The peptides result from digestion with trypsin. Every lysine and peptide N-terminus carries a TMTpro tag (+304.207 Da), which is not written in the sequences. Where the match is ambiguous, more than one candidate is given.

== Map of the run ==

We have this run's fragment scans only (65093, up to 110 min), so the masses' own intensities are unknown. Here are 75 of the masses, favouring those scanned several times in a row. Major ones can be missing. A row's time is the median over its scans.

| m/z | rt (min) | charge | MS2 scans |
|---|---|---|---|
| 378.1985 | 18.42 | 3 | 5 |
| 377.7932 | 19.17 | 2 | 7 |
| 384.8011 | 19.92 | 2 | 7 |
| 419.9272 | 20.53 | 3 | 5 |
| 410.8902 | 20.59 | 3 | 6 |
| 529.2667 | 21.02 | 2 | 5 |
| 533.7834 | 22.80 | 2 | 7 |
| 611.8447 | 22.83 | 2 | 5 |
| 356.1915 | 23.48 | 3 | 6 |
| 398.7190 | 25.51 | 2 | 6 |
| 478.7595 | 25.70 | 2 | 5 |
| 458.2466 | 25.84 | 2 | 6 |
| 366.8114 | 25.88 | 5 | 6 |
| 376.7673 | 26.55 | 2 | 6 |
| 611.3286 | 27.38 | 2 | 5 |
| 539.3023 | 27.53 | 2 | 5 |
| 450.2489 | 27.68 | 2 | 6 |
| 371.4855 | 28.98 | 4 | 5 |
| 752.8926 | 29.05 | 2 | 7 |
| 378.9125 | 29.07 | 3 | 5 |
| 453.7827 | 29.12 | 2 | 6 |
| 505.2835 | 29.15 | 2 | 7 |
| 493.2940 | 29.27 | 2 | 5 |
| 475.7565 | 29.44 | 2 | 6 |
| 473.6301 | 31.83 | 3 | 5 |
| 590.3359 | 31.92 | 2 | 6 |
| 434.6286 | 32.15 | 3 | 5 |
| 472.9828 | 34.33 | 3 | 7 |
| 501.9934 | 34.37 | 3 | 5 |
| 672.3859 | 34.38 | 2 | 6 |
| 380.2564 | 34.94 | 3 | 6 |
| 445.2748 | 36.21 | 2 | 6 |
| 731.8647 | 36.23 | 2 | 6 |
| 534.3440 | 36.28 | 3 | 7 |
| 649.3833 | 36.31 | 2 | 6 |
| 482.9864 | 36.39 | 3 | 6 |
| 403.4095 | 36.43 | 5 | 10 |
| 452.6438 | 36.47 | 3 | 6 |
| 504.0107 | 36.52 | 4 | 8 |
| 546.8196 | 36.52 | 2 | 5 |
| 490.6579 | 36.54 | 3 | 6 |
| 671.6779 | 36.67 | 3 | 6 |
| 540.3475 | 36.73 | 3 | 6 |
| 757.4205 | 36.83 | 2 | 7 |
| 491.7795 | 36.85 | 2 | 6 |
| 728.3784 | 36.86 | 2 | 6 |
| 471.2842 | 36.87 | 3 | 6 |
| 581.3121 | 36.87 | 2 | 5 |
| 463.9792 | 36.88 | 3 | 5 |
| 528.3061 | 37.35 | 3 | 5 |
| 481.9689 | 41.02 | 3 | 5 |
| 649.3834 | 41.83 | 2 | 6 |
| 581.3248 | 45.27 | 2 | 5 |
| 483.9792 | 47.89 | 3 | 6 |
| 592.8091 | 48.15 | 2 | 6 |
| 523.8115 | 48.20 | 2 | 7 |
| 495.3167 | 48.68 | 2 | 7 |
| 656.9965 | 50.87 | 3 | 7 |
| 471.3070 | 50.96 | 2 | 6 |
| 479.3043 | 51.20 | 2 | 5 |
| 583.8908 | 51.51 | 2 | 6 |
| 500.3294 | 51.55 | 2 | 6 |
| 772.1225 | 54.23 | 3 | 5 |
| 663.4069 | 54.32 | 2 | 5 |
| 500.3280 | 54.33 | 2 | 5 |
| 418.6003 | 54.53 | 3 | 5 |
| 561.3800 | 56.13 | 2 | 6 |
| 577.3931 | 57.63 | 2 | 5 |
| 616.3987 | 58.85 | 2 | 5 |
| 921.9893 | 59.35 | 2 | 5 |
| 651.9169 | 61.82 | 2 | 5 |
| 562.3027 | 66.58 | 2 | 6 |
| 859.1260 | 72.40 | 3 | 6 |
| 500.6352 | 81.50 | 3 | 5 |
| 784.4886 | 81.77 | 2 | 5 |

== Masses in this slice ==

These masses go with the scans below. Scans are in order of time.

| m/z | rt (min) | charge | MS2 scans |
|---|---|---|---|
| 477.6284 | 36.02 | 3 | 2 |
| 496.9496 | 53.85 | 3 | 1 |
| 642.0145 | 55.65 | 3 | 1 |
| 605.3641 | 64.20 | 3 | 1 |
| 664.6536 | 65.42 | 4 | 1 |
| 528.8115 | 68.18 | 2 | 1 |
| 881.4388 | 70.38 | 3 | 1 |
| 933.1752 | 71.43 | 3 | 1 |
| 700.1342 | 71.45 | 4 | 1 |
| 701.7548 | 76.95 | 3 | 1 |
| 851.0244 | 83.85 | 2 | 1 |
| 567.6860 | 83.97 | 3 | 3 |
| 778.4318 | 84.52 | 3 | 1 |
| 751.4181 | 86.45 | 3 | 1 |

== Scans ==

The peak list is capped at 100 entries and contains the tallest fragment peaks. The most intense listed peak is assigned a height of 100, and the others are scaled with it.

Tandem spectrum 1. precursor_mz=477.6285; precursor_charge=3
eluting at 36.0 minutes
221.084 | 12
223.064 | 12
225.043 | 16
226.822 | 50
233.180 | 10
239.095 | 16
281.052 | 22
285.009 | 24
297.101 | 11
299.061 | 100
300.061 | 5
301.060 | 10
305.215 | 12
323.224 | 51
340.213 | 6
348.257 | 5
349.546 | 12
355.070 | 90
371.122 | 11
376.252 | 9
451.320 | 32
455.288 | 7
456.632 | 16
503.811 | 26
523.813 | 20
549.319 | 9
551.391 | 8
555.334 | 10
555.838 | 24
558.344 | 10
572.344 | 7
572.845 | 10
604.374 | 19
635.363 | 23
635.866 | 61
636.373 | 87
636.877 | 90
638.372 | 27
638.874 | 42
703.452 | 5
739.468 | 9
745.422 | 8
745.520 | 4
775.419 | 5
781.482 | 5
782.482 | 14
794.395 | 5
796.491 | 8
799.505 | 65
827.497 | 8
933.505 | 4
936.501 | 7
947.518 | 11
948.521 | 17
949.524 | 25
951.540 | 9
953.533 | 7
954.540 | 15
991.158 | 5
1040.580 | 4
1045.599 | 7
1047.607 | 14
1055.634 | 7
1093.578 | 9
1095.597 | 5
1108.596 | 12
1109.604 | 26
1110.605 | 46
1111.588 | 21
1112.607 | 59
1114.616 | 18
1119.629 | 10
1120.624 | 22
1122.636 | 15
Candidate peptides: unidentified

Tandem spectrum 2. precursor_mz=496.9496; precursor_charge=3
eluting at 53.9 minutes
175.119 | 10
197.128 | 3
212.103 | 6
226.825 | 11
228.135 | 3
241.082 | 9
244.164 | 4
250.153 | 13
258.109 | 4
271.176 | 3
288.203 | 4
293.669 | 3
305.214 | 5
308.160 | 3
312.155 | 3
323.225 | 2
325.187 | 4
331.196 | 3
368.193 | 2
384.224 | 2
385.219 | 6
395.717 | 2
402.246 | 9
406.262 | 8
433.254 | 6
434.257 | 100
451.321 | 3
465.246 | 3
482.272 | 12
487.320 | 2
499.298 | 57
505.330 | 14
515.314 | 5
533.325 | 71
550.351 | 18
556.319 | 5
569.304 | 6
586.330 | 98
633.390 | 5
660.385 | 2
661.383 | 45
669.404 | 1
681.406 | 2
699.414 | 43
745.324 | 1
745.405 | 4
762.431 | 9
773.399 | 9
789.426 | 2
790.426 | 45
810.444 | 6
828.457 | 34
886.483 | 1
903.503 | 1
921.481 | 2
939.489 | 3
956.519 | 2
Candidate peptides:
  EVQEISPNLR	99%
Ions assigned: y1 175.119, int PN 212.103, int VQ 228.135, y4++ 250.153, int QE 258.109, y2-NH3 271.176, y2 288.203, y5++ 293.669, whole tag 305.214, int PNL 325.187, y3-NH3 385.219, y3 402.246, a1 406.262, b1 434.257, y4-NH3 482.272, y4 499.298, a2 505.330, b2-H2O 515.314, b2 533.325, y5-NH3 569.304, y5 586.330, a3 633.390, b3 661.383, y6-H2O 681.406, y6 699.414, a4 762.431, b4-NH3 773.399, b4 790.426, y7-H2O 810.444, y7 828.457, b5-NH3 886.483, b5 903.503, y8-NH3 939.489, y8 956.519

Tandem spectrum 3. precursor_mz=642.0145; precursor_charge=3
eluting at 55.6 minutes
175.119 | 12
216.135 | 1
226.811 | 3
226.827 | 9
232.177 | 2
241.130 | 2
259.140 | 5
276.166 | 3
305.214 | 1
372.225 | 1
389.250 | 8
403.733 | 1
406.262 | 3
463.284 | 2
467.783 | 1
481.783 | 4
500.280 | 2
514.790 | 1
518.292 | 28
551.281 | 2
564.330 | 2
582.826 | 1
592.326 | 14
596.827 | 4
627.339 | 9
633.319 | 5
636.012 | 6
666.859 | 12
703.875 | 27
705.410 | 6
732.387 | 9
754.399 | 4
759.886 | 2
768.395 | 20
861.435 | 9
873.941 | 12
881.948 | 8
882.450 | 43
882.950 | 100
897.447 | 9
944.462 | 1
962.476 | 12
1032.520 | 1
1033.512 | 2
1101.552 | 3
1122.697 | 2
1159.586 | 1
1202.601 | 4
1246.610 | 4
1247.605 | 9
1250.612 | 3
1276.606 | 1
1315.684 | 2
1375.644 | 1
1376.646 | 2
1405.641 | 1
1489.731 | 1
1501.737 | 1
Candidate peptides:
  TGELTRTEVDELTR	99%
Ions assigned: y1 175.119, y2-NH3 259.140, y2 276.166, whole tag 305.214, y3-NH3 372.225, y3 389.250, b1 406.262, b2 463.284, b6++ 481.783, y4-H2O 500.280, y4 518.292, y9-NH3++ 551.281, a3 564.330, b3 592.326, b8++ 596.827, y5 633.319, prec-H2O+++ 636.012, y11++ 666.859, b10++ 703.875, b4 705.410, y6 732.387, y13++ 759.886, b11++ 768.395, y7 861.435, y8-H2O 944.462, y8 962.476, y9-NH3 1101.552, y10-NH3 1202.601, y11-NH3 1315.684, y13-NH3 1501.737

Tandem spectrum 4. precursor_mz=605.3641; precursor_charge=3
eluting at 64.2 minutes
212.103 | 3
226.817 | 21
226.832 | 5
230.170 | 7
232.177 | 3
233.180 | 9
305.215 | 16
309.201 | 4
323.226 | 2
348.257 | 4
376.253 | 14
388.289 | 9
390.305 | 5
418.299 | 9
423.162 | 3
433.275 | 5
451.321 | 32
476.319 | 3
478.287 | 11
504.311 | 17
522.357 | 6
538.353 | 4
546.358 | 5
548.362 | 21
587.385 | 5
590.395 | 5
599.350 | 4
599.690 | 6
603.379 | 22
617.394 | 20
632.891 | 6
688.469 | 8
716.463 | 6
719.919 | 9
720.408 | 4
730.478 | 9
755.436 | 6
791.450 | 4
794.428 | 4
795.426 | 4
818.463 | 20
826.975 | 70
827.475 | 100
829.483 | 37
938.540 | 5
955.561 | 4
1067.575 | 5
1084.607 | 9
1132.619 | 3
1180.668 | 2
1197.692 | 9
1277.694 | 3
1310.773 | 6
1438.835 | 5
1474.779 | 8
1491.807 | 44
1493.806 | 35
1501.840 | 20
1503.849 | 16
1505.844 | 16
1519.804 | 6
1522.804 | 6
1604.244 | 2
Candidate peptides:
  AQLLENSFKR	99%
Ions assigned: whole tag 305.215, a1 348.257, b1 376.253, a2 476.319, y5++ 478.287, b2 504.311, y2-NH3 590.395, y7++ 599.350, prec-NH3+++ 599.690, b3 617.394, y9++ 719.919, b4 730.478, y5-NH3 938.540, y5 955.561, y6-NH3 1067.575, y6 1084.607, y7-NH3 1180.668, y7 1197.692, y8 1310.773, y9 1438.835

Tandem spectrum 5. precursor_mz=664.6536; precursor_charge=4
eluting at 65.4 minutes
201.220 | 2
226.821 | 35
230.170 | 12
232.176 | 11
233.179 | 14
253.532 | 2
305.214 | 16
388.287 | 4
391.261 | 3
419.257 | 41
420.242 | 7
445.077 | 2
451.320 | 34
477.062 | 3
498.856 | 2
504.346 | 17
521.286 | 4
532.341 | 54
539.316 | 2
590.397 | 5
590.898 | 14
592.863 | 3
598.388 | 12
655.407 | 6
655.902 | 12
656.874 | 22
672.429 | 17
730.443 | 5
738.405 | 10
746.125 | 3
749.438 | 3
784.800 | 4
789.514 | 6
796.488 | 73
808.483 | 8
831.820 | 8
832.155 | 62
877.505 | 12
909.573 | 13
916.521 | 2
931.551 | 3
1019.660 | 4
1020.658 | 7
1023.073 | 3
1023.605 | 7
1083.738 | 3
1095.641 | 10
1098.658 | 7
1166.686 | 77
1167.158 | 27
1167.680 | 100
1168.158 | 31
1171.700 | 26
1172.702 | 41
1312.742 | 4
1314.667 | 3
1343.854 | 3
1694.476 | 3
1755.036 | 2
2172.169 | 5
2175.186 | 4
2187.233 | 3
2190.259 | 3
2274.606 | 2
Candidate peptides:
  DTLMKDYPSLKK	90%
Ions assigned: whole tag 305.214, b1 420.242, y1 451.320, y3++ 498.856, b2 521.286, y5++ 590.898, b6++ 656.874, y6++ 672.429, b7++ 738.405, y11+++ 746.125, y4 1083.738, b6 1312.742, y6 1343.854

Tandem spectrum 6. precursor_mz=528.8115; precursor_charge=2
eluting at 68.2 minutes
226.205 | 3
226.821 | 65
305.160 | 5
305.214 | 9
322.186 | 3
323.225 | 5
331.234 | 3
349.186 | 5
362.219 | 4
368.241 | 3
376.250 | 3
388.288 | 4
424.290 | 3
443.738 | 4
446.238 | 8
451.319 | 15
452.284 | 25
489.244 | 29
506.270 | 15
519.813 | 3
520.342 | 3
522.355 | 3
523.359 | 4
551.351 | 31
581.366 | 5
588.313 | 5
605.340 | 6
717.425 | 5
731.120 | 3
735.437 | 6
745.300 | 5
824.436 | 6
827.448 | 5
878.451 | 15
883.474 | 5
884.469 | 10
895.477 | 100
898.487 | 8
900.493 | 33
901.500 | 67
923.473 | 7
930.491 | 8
Candidate peptides: unidentified

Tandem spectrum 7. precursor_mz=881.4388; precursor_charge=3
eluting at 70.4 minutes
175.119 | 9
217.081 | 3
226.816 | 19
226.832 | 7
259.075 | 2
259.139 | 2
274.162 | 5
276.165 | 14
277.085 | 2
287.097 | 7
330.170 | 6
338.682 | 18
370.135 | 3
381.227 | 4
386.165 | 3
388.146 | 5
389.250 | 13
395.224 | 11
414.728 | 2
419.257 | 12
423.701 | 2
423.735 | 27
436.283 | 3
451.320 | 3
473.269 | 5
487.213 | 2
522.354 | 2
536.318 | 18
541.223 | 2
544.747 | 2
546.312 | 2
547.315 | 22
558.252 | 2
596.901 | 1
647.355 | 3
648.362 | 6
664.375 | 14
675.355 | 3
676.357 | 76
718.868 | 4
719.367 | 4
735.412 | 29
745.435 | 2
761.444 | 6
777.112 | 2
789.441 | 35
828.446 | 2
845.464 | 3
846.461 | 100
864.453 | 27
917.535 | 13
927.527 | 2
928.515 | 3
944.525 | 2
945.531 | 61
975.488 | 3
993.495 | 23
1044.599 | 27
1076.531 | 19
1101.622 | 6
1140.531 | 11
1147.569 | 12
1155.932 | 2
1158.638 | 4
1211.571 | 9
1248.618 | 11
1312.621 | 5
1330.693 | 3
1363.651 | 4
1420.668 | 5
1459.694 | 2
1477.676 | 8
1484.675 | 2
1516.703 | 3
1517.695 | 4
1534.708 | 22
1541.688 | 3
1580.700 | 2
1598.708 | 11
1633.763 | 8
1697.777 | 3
Candidate peptides:
  NQEIGVVGGGDTAM[Oxidation]EEAQFLTR	99%
Ions assigned: y1 175.119, int DT 217.081, int M[Oxidation]E-H2O 259.075, y2-NH3 259.139, y2 276.165, int M[Oxidation]E 277.085, int GGGD 287.097, y3 389.250, b1 419.257, y4 536.318, b2 547.315, y5-NH3 647.355, a3 648.362, y5 664.375, b3 676.357, y6 735.412, a4 761.444, b4 789.441, b5-H2O 828.446, b5 846.461, y7 864.453, a6 917.535, b6-H2O 927.527, b6 945.531, y8-H2O 975.488, y8 993.495, b7 1044.599, y9-CH4SO 1076.531, b8 1101.622, y9 1140.531, y10-CH4SO 1147.569, b9 1158.638, y10 1211.571, y11-CH4SO 1248.618, y11 1312.621, b11 1330.693, y12-CH4SO 1363.651, y13-CH4SO 1420.668, y13 1484.675, y15-CH4SO 1534.708, y14 1541.688, y15-H2O 1580.700, y15 1598.708, y16 1697.777

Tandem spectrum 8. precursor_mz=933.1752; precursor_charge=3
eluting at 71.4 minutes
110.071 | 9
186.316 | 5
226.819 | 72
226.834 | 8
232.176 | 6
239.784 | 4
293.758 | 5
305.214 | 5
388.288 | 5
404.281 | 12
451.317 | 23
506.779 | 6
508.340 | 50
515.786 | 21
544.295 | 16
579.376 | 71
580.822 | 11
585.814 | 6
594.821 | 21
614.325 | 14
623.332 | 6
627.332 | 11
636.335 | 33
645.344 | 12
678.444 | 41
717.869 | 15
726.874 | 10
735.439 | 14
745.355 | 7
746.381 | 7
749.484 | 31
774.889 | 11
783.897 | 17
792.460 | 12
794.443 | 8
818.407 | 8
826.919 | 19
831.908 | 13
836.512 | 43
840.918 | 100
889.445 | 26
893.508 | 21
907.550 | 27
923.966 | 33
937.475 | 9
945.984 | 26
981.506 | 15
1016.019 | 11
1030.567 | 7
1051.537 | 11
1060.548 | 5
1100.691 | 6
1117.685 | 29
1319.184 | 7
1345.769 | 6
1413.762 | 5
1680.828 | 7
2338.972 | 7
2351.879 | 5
Candidate peptides:
  VMTVGTHGTTYGGNPLASAVAGK	99%
Ions assigned: immonium H 110.071, whole tag 305.214, b1 404.281, y1 451.317, b7-H2O++ 506.779, y2 508.340, b7++ 515.786, b8++ 544.295, y3 579.376, b9-H2O++ 585.814, b9++ 594.821, b10-H2O++ 636.335, b10++ 645.344, y4 678.444, b11-H2O++ 717.869, b11++ 726.874, b4 735.439, b12-H2O++ 746.381, y5 749.484, b13-H2O++ 774.889, b13++ 783.897, b5 792.460, b14-H2O++ 831.908, y6 836.512, b14++ 840.918, b15++ 889.445, b6 893.508, y7 907.550, b16-NH3++ 937.475, b16++ 945.984, b17++ 981.506, b18-H2O++ 1016.019, b7 1030.567, b19-H2O++ 1051.537, b19++ 1060.548, y9 1117.685, y12 1345.769, b14 1680.828

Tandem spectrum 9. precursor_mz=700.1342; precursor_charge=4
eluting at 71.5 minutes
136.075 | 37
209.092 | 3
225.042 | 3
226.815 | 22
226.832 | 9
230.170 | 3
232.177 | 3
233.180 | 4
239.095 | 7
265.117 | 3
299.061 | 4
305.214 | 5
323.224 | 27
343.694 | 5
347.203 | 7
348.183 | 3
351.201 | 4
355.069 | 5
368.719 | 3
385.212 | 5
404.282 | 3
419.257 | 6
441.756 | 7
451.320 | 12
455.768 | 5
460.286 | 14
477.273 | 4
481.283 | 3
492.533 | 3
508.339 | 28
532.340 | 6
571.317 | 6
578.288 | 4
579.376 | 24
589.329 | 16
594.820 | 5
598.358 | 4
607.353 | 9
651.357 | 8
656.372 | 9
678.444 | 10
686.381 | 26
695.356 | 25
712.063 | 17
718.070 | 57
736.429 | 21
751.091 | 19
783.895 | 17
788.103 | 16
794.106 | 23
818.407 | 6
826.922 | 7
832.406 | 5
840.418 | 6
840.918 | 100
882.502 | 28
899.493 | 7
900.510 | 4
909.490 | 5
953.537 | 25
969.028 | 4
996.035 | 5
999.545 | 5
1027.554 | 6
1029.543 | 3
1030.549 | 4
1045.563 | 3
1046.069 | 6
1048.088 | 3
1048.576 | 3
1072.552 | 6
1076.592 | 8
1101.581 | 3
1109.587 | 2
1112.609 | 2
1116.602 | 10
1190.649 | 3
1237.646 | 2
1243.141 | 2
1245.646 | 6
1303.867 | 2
Same neutral mass as scan 8, at another charge and at about the same time. Recurring here: that scan's b1, b9++, b13++, b14++, y1, y2, y3 and y4.
Candidate peptides:
  VMTVGTHGTTYGGNPLASAVAGK	90%
Ions assigned: immonium Y 136.075, whole tag 305.214, b1 404.282, y1 451.320, y2 508.339, y3 579.376, b9++ 594.820, y4 678.444, b13++ 783.895, b14-NH3++ 832.406, b14++ 840.918

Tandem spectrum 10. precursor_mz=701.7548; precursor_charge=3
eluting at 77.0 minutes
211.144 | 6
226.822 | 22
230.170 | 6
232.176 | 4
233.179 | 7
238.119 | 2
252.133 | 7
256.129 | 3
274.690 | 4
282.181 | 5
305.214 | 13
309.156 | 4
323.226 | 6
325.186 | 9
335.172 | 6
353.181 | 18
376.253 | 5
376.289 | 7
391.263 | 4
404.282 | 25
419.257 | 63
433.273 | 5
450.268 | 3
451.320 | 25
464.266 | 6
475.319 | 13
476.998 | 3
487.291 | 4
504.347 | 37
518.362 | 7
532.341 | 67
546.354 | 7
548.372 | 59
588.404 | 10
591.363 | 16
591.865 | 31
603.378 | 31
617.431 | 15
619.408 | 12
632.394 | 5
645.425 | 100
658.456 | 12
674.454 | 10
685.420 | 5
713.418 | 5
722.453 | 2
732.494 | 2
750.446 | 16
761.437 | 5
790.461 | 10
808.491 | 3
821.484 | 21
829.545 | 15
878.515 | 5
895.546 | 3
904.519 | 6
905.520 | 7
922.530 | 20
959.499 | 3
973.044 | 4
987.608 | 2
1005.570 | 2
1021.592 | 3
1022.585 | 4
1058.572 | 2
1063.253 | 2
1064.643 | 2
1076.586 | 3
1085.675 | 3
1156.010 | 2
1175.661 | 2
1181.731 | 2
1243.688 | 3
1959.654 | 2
Candidate peptides:
  GGIAFATPPGTPLAPK	99%
Ions assigned: int PL 211.144, int PGT-H2O 238.119, int PPG 252.133, int PGT 256.129, y2++ 274.690, int PLA 282.181, whole tag 305.214, int TPPG 353.181, a2 391.263, b2 419.257, y1 451.320, a3 504.347, b3 532.341, y2 548.372, y9++ 591.363, b4 603.378, y3 619.408, a5 722.453, y4 732.494, b5 750.446, b6 821.484, y5 829.545, b7-H2O 904.519, b7 922.530, y7 987.608, y9 1181.731

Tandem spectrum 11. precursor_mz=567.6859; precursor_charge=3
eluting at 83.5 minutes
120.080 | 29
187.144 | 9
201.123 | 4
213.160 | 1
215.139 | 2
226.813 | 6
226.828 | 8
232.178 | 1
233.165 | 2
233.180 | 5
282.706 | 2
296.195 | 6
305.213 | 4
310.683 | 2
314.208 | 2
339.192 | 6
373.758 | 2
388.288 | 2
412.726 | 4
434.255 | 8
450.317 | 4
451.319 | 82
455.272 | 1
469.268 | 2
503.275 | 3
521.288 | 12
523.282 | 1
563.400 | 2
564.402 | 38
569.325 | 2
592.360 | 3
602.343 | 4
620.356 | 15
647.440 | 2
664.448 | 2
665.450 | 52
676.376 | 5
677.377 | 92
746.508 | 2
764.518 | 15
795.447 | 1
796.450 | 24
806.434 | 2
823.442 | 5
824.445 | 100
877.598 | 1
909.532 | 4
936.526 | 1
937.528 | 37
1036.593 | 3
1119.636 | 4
Candidate peptides:
  ESVGFLVTIK	99%
Ions assigned: immonium F 120.080, int TI-CO 187.144, int VT 201.123, int LV 213.160, int TI 215.139, y2++ 282.706, int LVT-H2O 296.195, whole tag 305.213, int LVT 314.208, y4-H2O++ 373.758, b1 434.255, y1 451.319, b2-H2O 503.275, b2 521.288, y2 564.402, a3 592.360, b3-H2O 602.343, b3 620.356, y3-H2O 647.440, y3 665.450, b4 677.377, y4-H2O 746.508, y4 764.518, a5 796.450, b5-H2O 806.434, b5 824.445, y5 877.598, a6 909.532, b6 937.528, b7 1036.593, b8-H2O 1119.636

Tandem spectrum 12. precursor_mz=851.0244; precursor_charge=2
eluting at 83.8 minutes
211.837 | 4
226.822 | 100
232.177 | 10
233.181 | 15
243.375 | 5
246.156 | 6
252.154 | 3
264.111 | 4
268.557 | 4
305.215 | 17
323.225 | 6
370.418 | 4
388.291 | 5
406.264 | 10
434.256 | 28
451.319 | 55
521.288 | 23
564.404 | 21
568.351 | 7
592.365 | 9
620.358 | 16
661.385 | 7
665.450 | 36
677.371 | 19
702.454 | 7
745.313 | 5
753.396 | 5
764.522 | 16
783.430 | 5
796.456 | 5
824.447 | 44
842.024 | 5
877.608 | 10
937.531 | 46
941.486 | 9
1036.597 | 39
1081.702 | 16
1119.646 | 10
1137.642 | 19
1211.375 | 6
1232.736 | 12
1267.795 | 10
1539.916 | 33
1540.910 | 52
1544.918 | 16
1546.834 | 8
The same neutral mass as scan 11, in a different charge state and at about the same time. The peaks in common include that scan's b5, b6, b7, y1, y2, y3, y4 and y5.
Candidate peptides:
  ESVGFLVTIK	99%
Ions assigned: whole tag 305.215, a1 406.264, b1 434.256, y1 451.319, b2 521.288, y2 564.404, a3 592.365, b3 620.358, y3 665.450, b4 677.371, y4 764.522, a5 796.456, b5 824.447, prec-H2O++ 842.024, y5 877.608, b6 937.531, b7 1036.597, y7 1081.702, b8-H2O 1119.646, b8 1137.642, y9 1267.795

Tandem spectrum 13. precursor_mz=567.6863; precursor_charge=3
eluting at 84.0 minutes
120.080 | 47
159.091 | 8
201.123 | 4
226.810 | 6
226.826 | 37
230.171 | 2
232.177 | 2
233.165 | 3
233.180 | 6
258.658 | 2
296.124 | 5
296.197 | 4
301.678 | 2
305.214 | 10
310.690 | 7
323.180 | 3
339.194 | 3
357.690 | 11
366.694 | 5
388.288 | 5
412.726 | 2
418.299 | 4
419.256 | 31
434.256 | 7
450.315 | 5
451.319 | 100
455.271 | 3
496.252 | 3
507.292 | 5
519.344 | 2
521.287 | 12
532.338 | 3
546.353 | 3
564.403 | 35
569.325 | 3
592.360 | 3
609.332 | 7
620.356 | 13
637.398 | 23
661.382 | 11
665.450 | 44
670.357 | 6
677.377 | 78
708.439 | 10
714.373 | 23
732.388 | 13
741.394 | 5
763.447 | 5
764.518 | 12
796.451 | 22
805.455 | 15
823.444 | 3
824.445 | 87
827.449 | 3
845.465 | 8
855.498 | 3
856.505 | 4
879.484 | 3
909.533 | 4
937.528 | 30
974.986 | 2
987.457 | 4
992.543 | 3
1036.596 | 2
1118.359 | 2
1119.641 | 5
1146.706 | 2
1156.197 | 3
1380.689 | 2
Same precursor as scan 11 and at about the same time. Shared peaks include that scan's b4, b5, b6, b7, y1, y2, y3 and y4.
Candidate peptides:
  ESVGFLVTIK	99%
Ions assigned: immonium F 120.080, int VT 201.123, whole tag 305.214, b1 434.256, y1 451.319, b2 521.287, y2 564.403, a3 592.360, b3 620.356, y3 665.450, b4 677.377, y4 764.518, a5 796.451, b5 824.445, a6 909.533, b6 937.528, b7 1036.596, b8-H2O 1119.641

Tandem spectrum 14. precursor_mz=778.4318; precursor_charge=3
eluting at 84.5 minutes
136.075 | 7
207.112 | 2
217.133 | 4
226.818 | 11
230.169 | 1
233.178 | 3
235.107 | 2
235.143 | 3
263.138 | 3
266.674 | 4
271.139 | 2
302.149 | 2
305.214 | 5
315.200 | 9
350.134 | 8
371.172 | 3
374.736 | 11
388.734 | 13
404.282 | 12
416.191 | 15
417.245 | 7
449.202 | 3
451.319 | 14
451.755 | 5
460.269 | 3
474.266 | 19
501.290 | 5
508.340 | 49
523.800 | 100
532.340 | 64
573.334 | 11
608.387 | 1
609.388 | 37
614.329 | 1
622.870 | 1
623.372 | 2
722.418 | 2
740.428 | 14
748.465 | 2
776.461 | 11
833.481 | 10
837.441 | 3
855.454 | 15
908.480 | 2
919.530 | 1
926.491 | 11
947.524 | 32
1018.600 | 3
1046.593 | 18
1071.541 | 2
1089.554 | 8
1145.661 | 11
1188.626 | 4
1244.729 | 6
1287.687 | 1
Candidate peptides:
  VQPFGNVVVYADMTGK	99%
Ions assigned: immonium Y 136.075, int YA-CO 207.112, int YA 235.107, int VY-CO 235.143, int VY 263.138, int GNV 271.139, int PFG 302.149, whole tag 305.214, int YAD 350.134, b1 404.282, int PFGN 416.191, int VYAD 449.202, y1 451.319, y2 508.340, b2 532.340, y3 609.388, int PFGNVV 614.329, y4-H2O 722.418, y4 740.428, a4 748.465, b4 776.461, b5 833.481, y5-H2O 837.441, y5 855.454, y6-H2O 908.480, a6 919.530, y6 926.491, b6 947.524, a7 1018.600, b7 1046.593, y7-H2O 1071.541, y7 1089.554, b8 1145.661, y8 1188.626, b9 1244.729, y9 1287.687

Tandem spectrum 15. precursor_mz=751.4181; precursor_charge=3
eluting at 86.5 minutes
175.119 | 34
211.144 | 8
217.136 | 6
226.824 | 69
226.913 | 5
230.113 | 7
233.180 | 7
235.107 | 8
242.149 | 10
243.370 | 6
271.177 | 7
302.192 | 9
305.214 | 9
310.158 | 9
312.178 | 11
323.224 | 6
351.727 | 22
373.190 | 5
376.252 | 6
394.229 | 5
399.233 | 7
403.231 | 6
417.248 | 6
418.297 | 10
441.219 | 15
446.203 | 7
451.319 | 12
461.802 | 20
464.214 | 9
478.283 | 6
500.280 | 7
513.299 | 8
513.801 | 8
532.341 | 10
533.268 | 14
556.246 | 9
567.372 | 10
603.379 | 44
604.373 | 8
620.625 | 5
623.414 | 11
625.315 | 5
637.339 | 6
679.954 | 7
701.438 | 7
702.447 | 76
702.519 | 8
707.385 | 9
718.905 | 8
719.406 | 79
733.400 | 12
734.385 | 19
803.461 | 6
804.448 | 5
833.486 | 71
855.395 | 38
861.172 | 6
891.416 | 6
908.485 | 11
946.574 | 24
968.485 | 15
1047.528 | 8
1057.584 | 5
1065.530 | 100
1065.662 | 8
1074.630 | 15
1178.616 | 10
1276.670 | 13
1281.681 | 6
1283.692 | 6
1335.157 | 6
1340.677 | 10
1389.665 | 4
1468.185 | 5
Candidate peptides:
  LNAVMIQIPIGLEDQ[Deamidated]HR	99%
Ions assigned: y1 175.119, int IP 211.144, int IQ 242.149, whole tag 305.214, y2 312.178, int MIQ 373.190, b1 418.297, y3 441.219, b2 532.341, y9++ 533.268, y4 556.246, b3 603.379, int PIGLED 625.315, b4 702.447, b5 833.486, y7 855.395, b6 946.574, y8 968.485, y9-H2O 1047.528, y9 1065.530, b7 1074.630, y10 1178.616

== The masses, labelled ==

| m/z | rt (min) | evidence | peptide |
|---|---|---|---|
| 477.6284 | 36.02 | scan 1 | unassigned |
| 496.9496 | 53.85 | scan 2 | EVQEISPNLR |
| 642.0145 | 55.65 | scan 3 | TGELTRTEVDELTR |
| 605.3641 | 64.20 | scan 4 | AQLLENSFKR |
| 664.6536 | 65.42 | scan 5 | DTLMKDYPSLKK |
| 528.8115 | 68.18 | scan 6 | unassigned |
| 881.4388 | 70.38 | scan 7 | NQEIGVVGGGDTAM[Oxidation]EEAQFLTR |
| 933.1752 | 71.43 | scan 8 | VMTVGTHGTTYGGNPLASAVAGK |
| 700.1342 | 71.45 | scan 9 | VMTVGTHGTTYGGNPLASAVAGK |
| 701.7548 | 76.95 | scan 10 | GGIAFATPPGTPLAPK |
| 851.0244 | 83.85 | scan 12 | ESVGFLVTIK |
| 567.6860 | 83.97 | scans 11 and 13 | ESVGFLVTIK |
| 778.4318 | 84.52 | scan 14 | VQPFGNVVVYADMTGK |
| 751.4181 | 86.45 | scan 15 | LNAVMIQIPIGLEDQ[Deamidated]HR |